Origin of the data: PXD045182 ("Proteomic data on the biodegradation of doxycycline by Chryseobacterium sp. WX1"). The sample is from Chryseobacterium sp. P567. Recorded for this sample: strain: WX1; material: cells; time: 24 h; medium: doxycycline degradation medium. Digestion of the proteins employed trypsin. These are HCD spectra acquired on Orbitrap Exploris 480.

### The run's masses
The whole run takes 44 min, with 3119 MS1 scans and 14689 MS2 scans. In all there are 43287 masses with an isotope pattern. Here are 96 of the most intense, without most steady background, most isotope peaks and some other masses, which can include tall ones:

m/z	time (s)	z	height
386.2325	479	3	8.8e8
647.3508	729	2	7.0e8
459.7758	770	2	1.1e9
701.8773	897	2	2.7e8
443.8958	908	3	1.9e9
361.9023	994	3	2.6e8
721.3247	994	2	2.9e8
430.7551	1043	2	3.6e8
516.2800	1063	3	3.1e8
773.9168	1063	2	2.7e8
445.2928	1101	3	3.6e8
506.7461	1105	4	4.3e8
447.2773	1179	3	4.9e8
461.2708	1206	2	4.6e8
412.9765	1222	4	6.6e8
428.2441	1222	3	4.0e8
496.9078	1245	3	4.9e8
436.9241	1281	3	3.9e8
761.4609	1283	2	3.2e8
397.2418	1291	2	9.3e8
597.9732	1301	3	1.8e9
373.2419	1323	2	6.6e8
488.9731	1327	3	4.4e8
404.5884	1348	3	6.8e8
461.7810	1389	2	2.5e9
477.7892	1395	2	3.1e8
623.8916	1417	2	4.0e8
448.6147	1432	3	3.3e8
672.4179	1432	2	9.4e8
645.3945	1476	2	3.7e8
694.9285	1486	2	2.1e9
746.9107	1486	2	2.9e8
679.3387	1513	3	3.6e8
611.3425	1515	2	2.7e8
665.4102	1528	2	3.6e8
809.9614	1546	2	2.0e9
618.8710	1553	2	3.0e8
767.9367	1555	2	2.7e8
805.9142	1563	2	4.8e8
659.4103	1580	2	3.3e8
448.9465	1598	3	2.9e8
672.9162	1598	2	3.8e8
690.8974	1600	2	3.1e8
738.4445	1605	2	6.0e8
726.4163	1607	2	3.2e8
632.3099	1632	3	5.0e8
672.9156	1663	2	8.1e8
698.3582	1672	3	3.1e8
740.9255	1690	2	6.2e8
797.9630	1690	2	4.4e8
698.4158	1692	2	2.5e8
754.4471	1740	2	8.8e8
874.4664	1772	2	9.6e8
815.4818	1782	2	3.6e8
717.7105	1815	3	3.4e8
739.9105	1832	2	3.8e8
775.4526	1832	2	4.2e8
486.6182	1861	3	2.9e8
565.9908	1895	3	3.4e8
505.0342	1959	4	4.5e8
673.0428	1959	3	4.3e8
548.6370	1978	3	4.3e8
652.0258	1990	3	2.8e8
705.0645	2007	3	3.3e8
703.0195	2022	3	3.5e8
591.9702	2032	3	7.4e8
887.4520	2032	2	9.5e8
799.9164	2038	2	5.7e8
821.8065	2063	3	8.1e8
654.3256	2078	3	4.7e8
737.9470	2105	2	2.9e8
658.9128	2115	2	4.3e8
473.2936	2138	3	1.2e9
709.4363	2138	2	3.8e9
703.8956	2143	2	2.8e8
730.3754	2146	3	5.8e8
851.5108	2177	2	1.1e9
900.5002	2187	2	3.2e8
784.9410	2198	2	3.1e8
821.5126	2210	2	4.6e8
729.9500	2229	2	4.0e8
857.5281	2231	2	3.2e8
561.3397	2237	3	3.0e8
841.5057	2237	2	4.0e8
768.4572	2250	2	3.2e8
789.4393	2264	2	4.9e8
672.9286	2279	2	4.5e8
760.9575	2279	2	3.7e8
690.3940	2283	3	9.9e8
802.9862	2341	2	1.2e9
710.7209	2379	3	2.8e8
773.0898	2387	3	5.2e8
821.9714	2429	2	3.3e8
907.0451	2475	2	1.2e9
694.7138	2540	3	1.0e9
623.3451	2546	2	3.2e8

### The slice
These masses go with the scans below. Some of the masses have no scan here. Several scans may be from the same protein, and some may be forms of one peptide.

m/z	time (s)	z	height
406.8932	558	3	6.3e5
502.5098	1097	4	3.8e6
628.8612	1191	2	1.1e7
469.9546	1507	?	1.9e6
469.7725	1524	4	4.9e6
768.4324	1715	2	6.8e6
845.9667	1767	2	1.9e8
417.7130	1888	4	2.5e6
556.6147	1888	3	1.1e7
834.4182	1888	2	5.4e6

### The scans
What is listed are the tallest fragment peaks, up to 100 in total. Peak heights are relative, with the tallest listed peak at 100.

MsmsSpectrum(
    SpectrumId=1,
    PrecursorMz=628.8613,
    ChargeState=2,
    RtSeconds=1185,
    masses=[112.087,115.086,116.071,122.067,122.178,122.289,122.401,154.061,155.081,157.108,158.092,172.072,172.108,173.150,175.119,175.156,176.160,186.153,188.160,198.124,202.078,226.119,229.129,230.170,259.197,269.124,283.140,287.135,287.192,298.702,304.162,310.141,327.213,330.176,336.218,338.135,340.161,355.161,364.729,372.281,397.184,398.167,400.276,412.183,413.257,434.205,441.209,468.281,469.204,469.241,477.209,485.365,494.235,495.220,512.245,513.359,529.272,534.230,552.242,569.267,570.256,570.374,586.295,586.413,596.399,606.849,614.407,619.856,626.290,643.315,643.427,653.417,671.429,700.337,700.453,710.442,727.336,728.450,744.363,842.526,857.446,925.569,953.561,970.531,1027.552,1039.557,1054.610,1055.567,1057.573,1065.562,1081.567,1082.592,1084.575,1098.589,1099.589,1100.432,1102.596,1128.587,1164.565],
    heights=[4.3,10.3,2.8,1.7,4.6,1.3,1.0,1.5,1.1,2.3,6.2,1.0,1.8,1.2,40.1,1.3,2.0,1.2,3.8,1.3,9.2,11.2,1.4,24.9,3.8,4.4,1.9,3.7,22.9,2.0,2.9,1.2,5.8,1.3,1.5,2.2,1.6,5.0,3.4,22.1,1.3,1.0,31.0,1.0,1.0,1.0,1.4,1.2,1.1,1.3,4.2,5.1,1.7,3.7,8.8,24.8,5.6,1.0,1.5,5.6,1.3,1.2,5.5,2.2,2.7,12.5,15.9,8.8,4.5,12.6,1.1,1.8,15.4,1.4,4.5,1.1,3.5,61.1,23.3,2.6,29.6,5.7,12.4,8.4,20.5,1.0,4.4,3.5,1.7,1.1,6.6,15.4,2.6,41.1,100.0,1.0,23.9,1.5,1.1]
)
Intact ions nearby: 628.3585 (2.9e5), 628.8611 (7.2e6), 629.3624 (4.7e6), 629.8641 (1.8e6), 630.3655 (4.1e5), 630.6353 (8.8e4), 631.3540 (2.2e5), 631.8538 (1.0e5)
Fragment ions:
175.119  y1 +R
304.162  y2 +E
529.272  y4 +PQ
586.295  y5 +G
643.315  y6 +G
744.363  y7 +T
857.446  y8 +I
970.531  y9 +I
287.192  b1 +(+229.16)-G
400.276  b2 +I
513.359  b3 +I
614.407  b4 +T
671.429  b5 +G
728.450  b6 +G
953.561  b8 +PQ
157.108  y1-H2O
158.092  y1-NH3
287.135  y2-NH3
512.245  y4-NH3
569.267  y5-NH3
626.290  y6-NH3
727.336  y7-NH3
596.399  b4-H2O
653.417  b5-H2O
710.442  b6-H2O
259.197  a1
372.281  a2
485.365  a3
586.413  a4
700.453  a6
925.569  a8
619.856  p-H2O²⁺
155.081  internal GP
198.124  internal PQ-CO
226.119  internal PQ
283.140  internal GPQ
340.161  internal GGPQ
355.161  internal PQE
412.183  internal GPQE
112.087  R-NH3 immonium
230.170  whole tag
Best match: (+229.16)-GIITGGPQER - 0.99

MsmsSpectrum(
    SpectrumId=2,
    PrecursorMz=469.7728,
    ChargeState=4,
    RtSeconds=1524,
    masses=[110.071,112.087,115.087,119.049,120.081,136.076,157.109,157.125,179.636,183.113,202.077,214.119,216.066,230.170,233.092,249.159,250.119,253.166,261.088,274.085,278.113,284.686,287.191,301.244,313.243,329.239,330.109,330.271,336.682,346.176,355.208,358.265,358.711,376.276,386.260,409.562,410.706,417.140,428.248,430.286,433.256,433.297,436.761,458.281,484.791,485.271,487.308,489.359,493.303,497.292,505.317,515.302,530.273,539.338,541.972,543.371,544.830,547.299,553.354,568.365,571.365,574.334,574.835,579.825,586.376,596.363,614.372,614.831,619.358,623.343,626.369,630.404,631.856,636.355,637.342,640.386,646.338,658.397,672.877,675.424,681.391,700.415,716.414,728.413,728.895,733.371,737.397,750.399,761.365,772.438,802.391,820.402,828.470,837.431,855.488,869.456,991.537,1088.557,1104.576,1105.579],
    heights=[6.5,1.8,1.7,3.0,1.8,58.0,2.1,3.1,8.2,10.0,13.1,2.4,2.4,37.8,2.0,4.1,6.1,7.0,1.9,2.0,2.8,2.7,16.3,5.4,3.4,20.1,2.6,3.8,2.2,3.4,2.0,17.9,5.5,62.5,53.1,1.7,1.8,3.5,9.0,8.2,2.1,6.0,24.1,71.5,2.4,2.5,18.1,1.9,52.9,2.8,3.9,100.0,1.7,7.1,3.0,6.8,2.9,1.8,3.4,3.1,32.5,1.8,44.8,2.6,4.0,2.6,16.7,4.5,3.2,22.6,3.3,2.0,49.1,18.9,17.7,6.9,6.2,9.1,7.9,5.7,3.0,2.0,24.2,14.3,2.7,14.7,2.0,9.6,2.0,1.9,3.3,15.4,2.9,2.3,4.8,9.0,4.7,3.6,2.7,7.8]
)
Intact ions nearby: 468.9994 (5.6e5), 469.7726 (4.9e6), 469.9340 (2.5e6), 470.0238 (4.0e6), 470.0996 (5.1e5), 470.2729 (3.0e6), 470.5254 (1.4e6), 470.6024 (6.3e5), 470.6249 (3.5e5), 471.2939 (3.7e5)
Fragment ions:
376.276  y1 +K(+229.16)
505.317  y2 +E
253.166  y2²⁺
619.358  y3 +N
716.414  y4 +P
358.711  y4²⁺
436.761  y5²⁺ +R
493.303  y6²⁺ +I
574.835  y7²⁺ +Y
631.856  y8²⁺ +N
681.391  y9²⁺ +V
287.191  b1 +(+229.16)-G
386.260  b2 +V
515.302  b3 +E
614.372  b4 +V
728.413  b5 +N
855.488  y5-NH3
428.248  y5-NH3²⁺
484.791  y6-NH3²⁺
623.343  y8-NH3²⁺
672.877  y9-NH3²⁺
737.397  y10-NH3²⁺
497.292  b3-H2O
596.363  b4-H2O
358.265  a2
487.308  a3
586.376  a4
700.415  a5
214.119  internal VN
250.119  internal NY-CO
278.113  internal NY
433.256  internal YIR
547.299  internal NYIR
112.087  R-NH3 immonium
136.076  Y immonium
230.170  whole tag
Best match: (+229.16)-GVEVNYIRPNEK(+229.16) - 0.99

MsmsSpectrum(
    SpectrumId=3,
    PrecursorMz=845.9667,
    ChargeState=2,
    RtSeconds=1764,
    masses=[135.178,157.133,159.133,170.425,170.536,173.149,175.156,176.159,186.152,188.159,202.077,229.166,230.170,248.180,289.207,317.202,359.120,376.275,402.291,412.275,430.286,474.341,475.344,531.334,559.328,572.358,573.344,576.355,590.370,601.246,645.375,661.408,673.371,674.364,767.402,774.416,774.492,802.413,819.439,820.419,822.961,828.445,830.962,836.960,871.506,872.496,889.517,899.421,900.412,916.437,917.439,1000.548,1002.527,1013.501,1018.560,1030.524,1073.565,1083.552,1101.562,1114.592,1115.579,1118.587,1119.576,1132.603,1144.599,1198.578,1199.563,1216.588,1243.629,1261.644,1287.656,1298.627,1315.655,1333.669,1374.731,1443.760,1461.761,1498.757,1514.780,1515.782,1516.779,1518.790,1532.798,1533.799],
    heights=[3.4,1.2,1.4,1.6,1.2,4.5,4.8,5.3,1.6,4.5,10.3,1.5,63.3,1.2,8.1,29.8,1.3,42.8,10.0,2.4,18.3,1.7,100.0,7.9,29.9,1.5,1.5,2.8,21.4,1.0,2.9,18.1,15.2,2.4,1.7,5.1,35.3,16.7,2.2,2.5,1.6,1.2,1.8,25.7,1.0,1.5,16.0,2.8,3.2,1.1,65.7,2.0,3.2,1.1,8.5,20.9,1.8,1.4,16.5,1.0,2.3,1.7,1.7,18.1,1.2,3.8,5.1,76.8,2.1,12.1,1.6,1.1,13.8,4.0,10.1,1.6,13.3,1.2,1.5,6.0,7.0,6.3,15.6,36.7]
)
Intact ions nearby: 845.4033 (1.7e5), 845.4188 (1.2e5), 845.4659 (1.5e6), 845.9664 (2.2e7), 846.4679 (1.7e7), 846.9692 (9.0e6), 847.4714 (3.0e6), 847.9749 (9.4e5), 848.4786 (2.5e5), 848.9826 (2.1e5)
Fragment ions:
376.275  y1 +K(+229.16)
475.344  y2 +V
590.370  y3 +D
661.408  y4 +A
774.492  y5 +L
889.517  y6 +D
1018.560  y7 +E
1132.603  y8 +N
1261.644  y9 +E
1374.731  y10 +L
317.202  b1 +(+229.16)-S
430.286  b2 +L
559.328  b3 +E
673.371  b4 +N
802.413  b5 +E
917.439  b6 +D
1030.524  b7 +L
1101.562  b8 +A
1216.588  b9 +D
1315.655  b10 +V
572.358  y3-H2O
573.344  y3-NH3
871.506  y6-H2O
872.496  y6-NH3
1000.548  y7-H2O
1114.592  y8-H2O
1115.579  y8-NH3
1243.629  y9-H2O
412.275  b2-H2O
899.421  b6-H2O
900.412  b6-NH3
1013.501  b7-NH3
1083.552  b8-H2O
1198.578  b9-H2O
1199.563  b9-NH3
1298.627  b10-NH3
289.207  a1
402.291  a2
531.334  a3
645.375  a4
774.416  a5
1002.527  a7
1073.565  a8
1287.656  a10
836.960  p-H2O²⁺
359.120  internal NED
230.170  whole tag
Best match: (+229.16)-SLENEDLADVK(+229.16) - 0.99

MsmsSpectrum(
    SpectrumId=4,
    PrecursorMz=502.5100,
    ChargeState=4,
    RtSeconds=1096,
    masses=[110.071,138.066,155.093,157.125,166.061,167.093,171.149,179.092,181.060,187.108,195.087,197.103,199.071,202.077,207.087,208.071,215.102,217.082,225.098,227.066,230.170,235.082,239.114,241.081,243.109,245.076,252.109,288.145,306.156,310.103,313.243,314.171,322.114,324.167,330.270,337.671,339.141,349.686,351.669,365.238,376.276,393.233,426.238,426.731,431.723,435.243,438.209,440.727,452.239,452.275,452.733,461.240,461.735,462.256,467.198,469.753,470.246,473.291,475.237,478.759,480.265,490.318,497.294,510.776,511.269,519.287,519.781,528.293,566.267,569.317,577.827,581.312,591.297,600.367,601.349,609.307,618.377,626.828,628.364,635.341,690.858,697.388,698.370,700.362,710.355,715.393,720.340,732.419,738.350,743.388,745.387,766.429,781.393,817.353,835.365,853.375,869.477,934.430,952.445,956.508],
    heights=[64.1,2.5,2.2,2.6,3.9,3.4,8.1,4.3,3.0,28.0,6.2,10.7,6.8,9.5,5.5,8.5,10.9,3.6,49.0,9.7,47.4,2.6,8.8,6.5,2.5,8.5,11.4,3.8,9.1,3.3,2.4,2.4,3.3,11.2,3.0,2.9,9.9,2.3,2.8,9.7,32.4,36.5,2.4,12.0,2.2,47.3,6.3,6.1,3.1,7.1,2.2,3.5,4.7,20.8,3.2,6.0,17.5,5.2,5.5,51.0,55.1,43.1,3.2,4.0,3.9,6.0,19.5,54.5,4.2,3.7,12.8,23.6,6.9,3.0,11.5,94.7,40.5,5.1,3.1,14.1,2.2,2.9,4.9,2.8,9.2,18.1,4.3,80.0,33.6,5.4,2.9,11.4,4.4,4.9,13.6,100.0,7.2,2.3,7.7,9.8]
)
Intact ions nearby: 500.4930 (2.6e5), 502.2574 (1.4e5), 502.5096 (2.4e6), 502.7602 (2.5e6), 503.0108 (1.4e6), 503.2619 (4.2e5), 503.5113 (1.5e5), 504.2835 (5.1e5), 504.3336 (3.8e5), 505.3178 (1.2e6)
Fragment ions:
376.276  y1 +K(+229.16)
490.318  y2 +N
618.377  y3 +Q
732.419  y4 +N
869.477  y5 +H
435.243  y5²⁺
956.508  y6 +S
478.759  y6²⁺
528.293  y7²⁺ +V
577.827  y8²⁺ +V
635.341  y9²⁺ +D
393.233  b1 +(+229.16)-Y
480.265  b2 +S
609.307  b3 +E
738.350  b4 +E
853.375  b5 +D
952.445  b6 +V
473.291  y2-NH3
600.367  y3-H2O
601.349  y3-NH3
715.393  y4-NH3
426.731  y5-NH3²⁺
469.753  y6-H2O²⁺
470.246  y6-NH3²⁺
519.287  y7-H2O²⁺
519.781  y7-NH3²⁺
569.317  y8-NH3²⁺
626.828  y9-NH3²⁺
690.858  y10-H2O²⁺
462.256  b2-H2O
591.297  b3-H2O
720.340  b4-H2O
835.365  b5-H2O
934.430  b6-H2O
365.238  a1
452.275  a2
581.312  a3
710.355  a4
187.108  internal VS
197.103  internal SH-CO
199.071  internal SE-H2O
207.087  internal SH-H2O
215.102  internal DV
217.082  internal SE
225.098  internal SH
227.066  internal ED-H2O
243.109  internal NQ
245.076  internal ED
252.109  internal HN
306.156  internal VSH-H2O
314.171  internal DVV
324.167  internal VSH
339.141  internal SHN
438.209  internal VSHN
467.198  internal SHNQ
110.071  H immonium
230.170  whole tag
Best match: (+229.16)-YSEEDVVSHNQNK(+229.16) - 0.99

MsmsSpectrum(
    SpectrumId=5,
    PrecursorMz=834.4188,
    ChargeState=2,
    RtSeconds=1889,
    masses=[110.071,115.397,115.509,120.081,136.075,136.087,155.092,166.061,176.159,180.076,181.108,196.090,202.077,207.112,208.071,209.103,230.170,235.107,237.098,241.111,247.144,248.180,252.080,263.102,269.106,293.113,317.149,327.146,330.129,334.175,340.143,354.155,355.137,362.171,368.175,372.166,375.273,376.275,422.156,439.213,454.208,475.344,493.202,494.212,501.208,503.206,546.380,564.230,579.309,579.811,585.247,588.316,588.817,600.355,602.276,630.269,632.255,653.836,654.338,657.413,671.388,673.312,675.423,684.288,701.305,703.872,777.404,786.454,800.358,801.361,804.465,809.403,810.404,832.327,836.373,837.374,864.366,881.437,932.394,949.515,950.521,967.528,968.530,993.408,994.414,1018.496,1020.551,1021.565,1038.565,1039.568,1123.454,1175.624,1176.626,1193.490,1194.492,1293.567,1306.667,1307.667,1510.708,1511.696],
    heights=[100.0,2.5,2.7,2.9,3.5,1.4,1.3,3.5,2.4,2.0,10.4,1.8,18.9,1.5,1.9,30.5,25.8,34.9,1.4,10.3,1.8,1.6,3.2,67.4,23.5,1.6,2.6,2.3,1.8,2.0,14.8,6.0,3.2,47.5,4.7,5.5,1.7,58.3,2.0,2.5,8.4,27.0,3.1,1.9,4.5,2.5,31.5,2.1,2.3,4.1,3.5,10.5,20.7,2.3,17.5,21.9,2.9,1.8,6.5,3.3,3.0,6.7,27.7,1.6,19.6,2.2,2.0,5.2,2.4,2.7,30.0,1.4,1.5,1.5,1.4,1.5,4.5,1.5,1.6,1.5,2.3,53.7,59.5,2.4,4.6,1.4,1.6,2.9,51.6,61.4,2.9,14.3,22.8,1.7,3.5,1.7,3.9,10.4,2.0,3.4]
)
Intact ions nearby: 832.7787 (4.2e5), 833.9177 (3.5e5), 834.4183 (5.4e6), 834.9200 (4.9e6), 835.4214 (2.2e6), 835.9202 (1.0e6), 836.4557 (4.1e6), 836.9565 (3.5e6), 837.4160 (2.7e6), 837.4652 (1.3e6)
Fragment ions:
376.275  y1 +K(+229.16)
475.344  y2 +V
546.380  y3 +A
675.423  y4 +E
804.465  y5 +E
967.528  y6 +Y
1038.565  y7 +A
1175.624  y8 +H
588.316  y8²⁺
1306.667  y9 +M
653.836  y9²⁺
263.102  b2 +DF
362.171  b3 +V
630.269  b5 +MH
701.305  b6 +A
864.366  b7 +Y
993.408  b8 +E
1193.490  b10 +EA
657.413  y4-H2O
786.454  y5-H2O
949.515  y6-H2O
1020.551  y7-H2O
579.309  y8-H2O²⁺
235.107  a2
334.175  a3
602.276  a5
673.312  a6
836.373  a7
181.108  internal HA-CO
209.103  internal HA
241.111  internal MH-CO
247.144  internal FV
269.106  internal MH
293.113  internal YE
330.129  internal EEA
340.143  internal MHA
368.175  internal VMH
372.166  internal HAY
422.156  internal YEE
439.213  internal VMHA
501.208  internal HAYE
503.206  internal MHAY
110.071  H immonium
120.081  F immonium
136.075  Y immonium
230.170  whole tag
837.374  a7 13C
968.530  y6 13C
1039.568  y7 13C
Best match: DFVMHAYEEAVK(+229.16) - 0.99

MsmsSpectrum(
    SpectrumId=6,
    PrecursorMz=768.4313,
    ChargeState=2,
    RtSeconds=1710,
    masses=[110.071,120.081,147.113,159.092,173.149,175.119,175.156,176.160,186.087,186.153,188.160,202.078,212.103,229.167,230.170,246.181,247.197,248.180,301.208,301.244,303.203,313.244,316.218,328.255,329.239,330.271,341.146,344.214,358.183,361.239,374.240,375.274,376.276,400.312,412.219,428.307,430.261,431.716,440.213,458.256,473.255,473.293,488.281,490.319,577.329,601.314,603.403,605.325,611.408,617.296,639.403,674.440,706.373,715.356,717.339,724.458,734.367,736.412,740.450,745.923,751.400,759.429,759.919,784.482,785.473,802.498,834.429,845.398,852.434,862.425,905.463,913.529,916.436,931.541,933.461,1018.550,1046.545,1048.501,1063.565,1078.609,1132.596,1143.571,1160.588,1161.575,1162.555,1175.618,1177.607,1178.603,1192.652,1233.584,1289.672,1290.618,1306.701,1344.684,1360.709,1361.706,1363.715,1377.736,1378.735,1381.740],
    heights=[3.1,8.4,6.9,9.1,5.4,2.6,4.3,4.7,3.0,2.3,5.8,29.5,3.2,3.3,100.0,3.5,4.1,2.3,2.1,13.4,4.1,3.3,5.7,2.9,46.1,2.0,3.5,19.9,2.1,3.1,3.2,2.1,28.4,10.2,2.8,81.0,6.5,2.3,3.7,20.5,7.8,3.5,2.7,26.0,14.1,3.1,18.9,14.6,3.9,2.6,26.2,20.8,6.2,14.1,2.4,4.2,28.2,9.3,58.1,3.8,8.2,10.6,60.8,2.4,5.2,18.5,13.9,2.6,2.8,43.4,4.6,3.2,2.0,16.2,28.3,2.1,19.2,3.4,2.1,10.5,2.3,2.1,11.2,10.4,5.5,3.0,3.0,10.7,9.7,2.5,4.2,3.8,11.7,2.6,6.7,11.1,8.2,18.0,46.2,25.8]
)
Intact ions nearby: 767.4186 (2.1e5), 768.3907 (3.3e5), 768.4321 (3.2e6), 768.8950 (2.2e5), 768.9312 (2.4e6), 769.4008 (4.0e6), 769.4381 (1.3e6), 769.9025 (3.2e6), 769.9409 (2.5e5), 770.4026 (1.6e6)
Fragment ions:
376.276  y1 +K(+229.16)
490.319  y2 +N
603.403  y3 +L
674.440  y4 +A
802.498  y5 +Q
931.541  y6 +E
1078.609  y7 +F
1192.652  y8 +N
344.214  b1 +(+229.16)-N
458.256  b2 +N
605.325  b3 +F
734.367  b4 +E
862.425  b5 +Q
933.461  b6 +A
1046.545  b7 +L
1160.588  b8 +N
473.293  y2-NH3
785.473  y5-NH3
913.529  y6-H2O
1175.618  y8-NH3
717.339  b4-NH3
845.398  b5-NH3
916.436  b6-NH3
1143.571  b8-NH3
316.218  a1
430.261  a2
577.329  a3
706.373  a4
834.429  a5
905.463  a6
1018.550  a7
1132.596  a8
759.429  p-H2O²⁺
759.919  p-NH3²⁺
120.081  F immonium
230.170  whole tag
Best match: (+229.16)-NNFEQALNK(+229.16) - 0.99

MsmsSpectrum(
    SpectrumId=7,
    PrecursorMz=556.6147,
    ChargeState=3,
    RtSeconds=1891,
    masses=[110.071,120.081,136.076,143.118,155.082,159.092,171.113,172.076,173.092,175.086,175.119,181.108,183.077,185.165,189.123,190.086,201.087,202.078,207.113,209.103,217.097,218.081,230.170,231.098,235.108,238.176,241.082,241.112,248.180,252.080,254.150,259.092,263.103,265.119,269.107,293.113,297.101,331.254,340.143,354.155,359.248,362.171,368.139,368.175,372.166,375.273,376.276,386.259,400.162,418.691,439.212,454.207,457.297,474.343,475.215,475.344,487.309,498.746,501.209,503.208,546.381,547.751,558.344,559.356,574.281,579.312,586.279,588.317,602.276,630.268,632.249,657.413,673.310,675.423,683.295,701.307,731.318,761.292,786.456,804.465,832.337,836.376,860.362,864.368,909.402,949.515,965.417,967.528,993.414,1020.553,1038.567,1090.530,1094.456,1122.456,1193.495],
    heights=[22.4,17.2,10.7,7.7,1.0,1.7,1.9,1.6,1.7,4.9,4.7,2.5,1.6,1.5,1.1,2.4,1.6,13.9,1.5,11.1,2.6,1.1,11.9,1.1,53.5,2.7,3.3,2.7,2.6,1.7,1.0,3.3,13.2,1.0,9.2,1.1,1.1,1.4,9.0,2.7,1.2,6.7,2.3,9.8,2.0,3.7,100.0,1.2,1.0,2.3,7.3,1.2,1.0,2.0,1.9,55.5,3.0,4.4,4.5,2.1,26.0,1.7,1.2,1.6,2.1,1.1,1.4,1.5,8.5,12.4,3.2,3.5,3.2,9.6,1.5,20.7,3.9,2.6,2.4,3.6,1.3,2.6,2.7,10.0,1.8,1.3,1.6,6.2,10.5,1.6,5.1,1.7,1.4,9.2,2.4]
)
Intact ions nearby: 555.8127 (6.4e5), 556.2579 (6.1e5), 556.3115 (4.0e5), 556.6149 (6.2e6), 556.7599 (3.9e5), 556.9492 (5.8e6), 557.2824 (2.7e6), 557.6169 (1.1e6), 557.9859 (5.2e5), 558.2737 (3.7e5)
Same neutral mass as scan 5, in a different charge state and at about the same time. Recurring here: that scan's y1, y2, y3, y4, y5, y6, y7 and y8²⁺.
Fragment ions:
376.276  y1 +K(+229.16)
475.344  y2 +V
238.176  y2²⁺
546.381  y3 +A
675.423  y4 +E
804.465  y5 +E
967.528  y6 +Y
1038.567  y7 +A
588.317  y8²⁺ +H
263.103  b2 +DF
362.171  b3 +V
630.268  b5 +MH
701.307  b6 +A
864.368  b7 +Y
993.414  b8 +E
1122.456  b9 +E
1193.495  b10 +A
359.248  y1-NH3
657.413  y4-H2O
786.456  y5-H2O
949.515  y6-H2O
1020.553  y7-H2O
579.312  y8-H2O²⁺
683.295  b6-H2O
235.108  a2
602.276  a5
673.310  a6
836.376  a7
965.417  a8
1094.456  a9
143.118  internal AV-CO
171.113  internal AV
173.092  internal EA-CO
181.108  internal HA-CO
183.077  internal EA-H2O
201.087  internal EA
209.103  internal HA
231.098  internal EE-CO
241.082  internal EE-H2O
241.112  internal MH-CO
259.092  internal EE
265.119  internal YE-CO
269.107  internal MH
293.113  internal YE
340.143  internal MHA
368.175  internal VMH
372.166  internal HAY
439.212  internal VMHA
501.209  internal HAYE
503.208  internal MHAY
110.071  H immonium
120.081  F immonium
136.076  Y immonium
230.170  whole tag
Best match: DFVMHAYEEAVK(+229.16) - 0.99

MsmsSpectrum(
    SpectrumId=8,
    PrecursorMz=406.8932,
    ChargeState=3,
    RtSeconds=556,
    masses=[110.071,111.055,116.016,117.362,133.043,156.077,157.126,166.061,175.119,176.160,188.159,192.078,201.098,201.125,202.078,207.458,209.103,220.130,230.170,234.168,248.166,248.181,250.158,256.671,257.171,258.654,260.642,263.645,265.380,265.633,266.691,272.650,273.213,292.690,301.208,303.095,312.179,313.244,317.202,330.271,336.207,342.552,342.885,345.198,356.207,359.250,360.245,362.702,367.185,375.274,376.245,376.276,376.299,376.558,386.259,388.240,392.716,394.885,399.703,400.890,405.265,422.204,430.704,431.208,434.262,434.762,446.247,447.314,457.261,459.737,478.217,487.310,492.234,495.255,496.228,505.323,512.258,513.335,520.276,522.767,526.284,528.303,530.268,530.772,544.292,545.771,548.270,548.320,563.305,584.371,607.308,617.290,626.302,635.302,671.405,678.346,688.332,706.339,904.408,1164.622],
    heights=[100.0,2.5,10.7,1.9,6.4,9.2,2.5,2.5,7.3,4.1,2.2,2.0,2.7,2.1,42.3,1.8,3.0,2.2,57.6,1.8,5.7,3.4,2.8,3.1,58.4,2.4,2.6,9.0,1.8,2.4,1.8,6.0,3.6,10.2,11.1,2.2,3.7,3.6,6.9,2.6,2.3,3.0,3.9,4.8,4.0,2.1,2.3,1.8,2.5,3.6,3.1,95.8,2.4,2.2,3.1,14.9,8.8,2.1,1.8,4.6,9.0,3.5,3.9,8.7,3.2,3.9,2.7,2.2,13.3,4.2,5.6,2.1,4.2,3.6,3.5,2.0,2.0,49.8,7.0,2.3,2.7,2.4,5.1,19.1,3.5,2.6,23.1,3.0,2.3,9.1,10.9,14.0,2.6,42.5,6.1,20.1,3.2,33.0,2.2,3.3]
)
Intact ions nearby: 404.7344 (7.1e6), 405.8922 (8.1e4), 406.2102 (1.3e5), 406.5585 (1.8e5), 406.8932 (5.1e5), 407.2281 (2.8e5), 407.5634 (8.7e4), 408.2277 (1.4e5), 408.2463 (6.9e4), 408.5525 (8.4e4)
Fragment ions:
376.276  y1 +K(+229.16)
513.335  y2 +H
257.171  y2²⁺
584.371  y3 +A
292.690  y3²⁺
671.405  y4 +S
336.207  y4²⁺
459.737  y6²⁺ +SC(+57.02)
301.208  b1 +(+229.16)-A
388.240  b2 +S
548.270  b3 +C(+57.02)
635.302  b4 +S
706.339  b5 +A
422.204  b6²⁺ +H
359.250  y1-NH3
617.290  b4-H2O
688.332  b5-H2O
273.213  a1
360.245  a2
520.276  a3
607.308  a4
678.346  a5
400.890  p-H2O³⁺
209.103  internal AH
110.071  H immonium
133.043  C(cam) immonium
230.170  whole tag
Best match: (+229.16)-ASC(+57.02)SAHK(+229.16) - 0.98

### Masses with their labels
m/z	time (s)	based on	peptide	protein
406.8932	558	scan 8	(+229.16)-ASC(+57.02)SAHK(+229.16)	cysteine desulfurase (A0A5R9PNM5)
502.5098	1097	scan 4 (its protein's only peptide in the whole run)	(+229.16)-YSEEDVVSHNQNK(+229.16)	tdk (rests on one peptide)
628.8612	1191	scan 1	(+229.16)-GIITGGPQER	cysteine desulfurase (A0A5R9PNM5)
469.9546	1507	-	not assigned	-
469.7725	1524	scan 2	(+229.16)-GVEVNYIRPNEK(+229.16)	cysteine desulfurase (A0A5R9PNM5)
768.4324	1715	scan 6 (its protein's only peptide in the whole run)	(+229.16)-NNFEQALNK(+229.16)	DsbA family oxidoreductase (A0A411DMM6) (rests on one peptide)
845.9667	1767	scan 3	(+229.16)-SLENEDLADVK(+229.16)	glyQS
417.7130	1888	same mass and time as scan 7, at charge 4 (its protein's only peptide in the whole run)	DFVMHAYEEAVK(+229.16)	queA (rests on one peptide)
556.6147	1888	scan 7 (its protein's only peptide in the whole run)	DFVMHAYEEAVK(+229.16)	queA (rests on one peptide)
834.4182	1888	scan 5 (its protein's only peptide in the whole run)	DFVMHAYEEAVK(+229.16)	queA (rests on one peptide)

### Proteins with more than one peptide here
- Scans 1, 2 and 8: 3 peptides of cysteine desulfurase (EG352_20990, A0A5R9PNM5, Chryseobacterium indologenes). These scans cover residues 113-124, 197-203 and 223-232 of its 391 residues.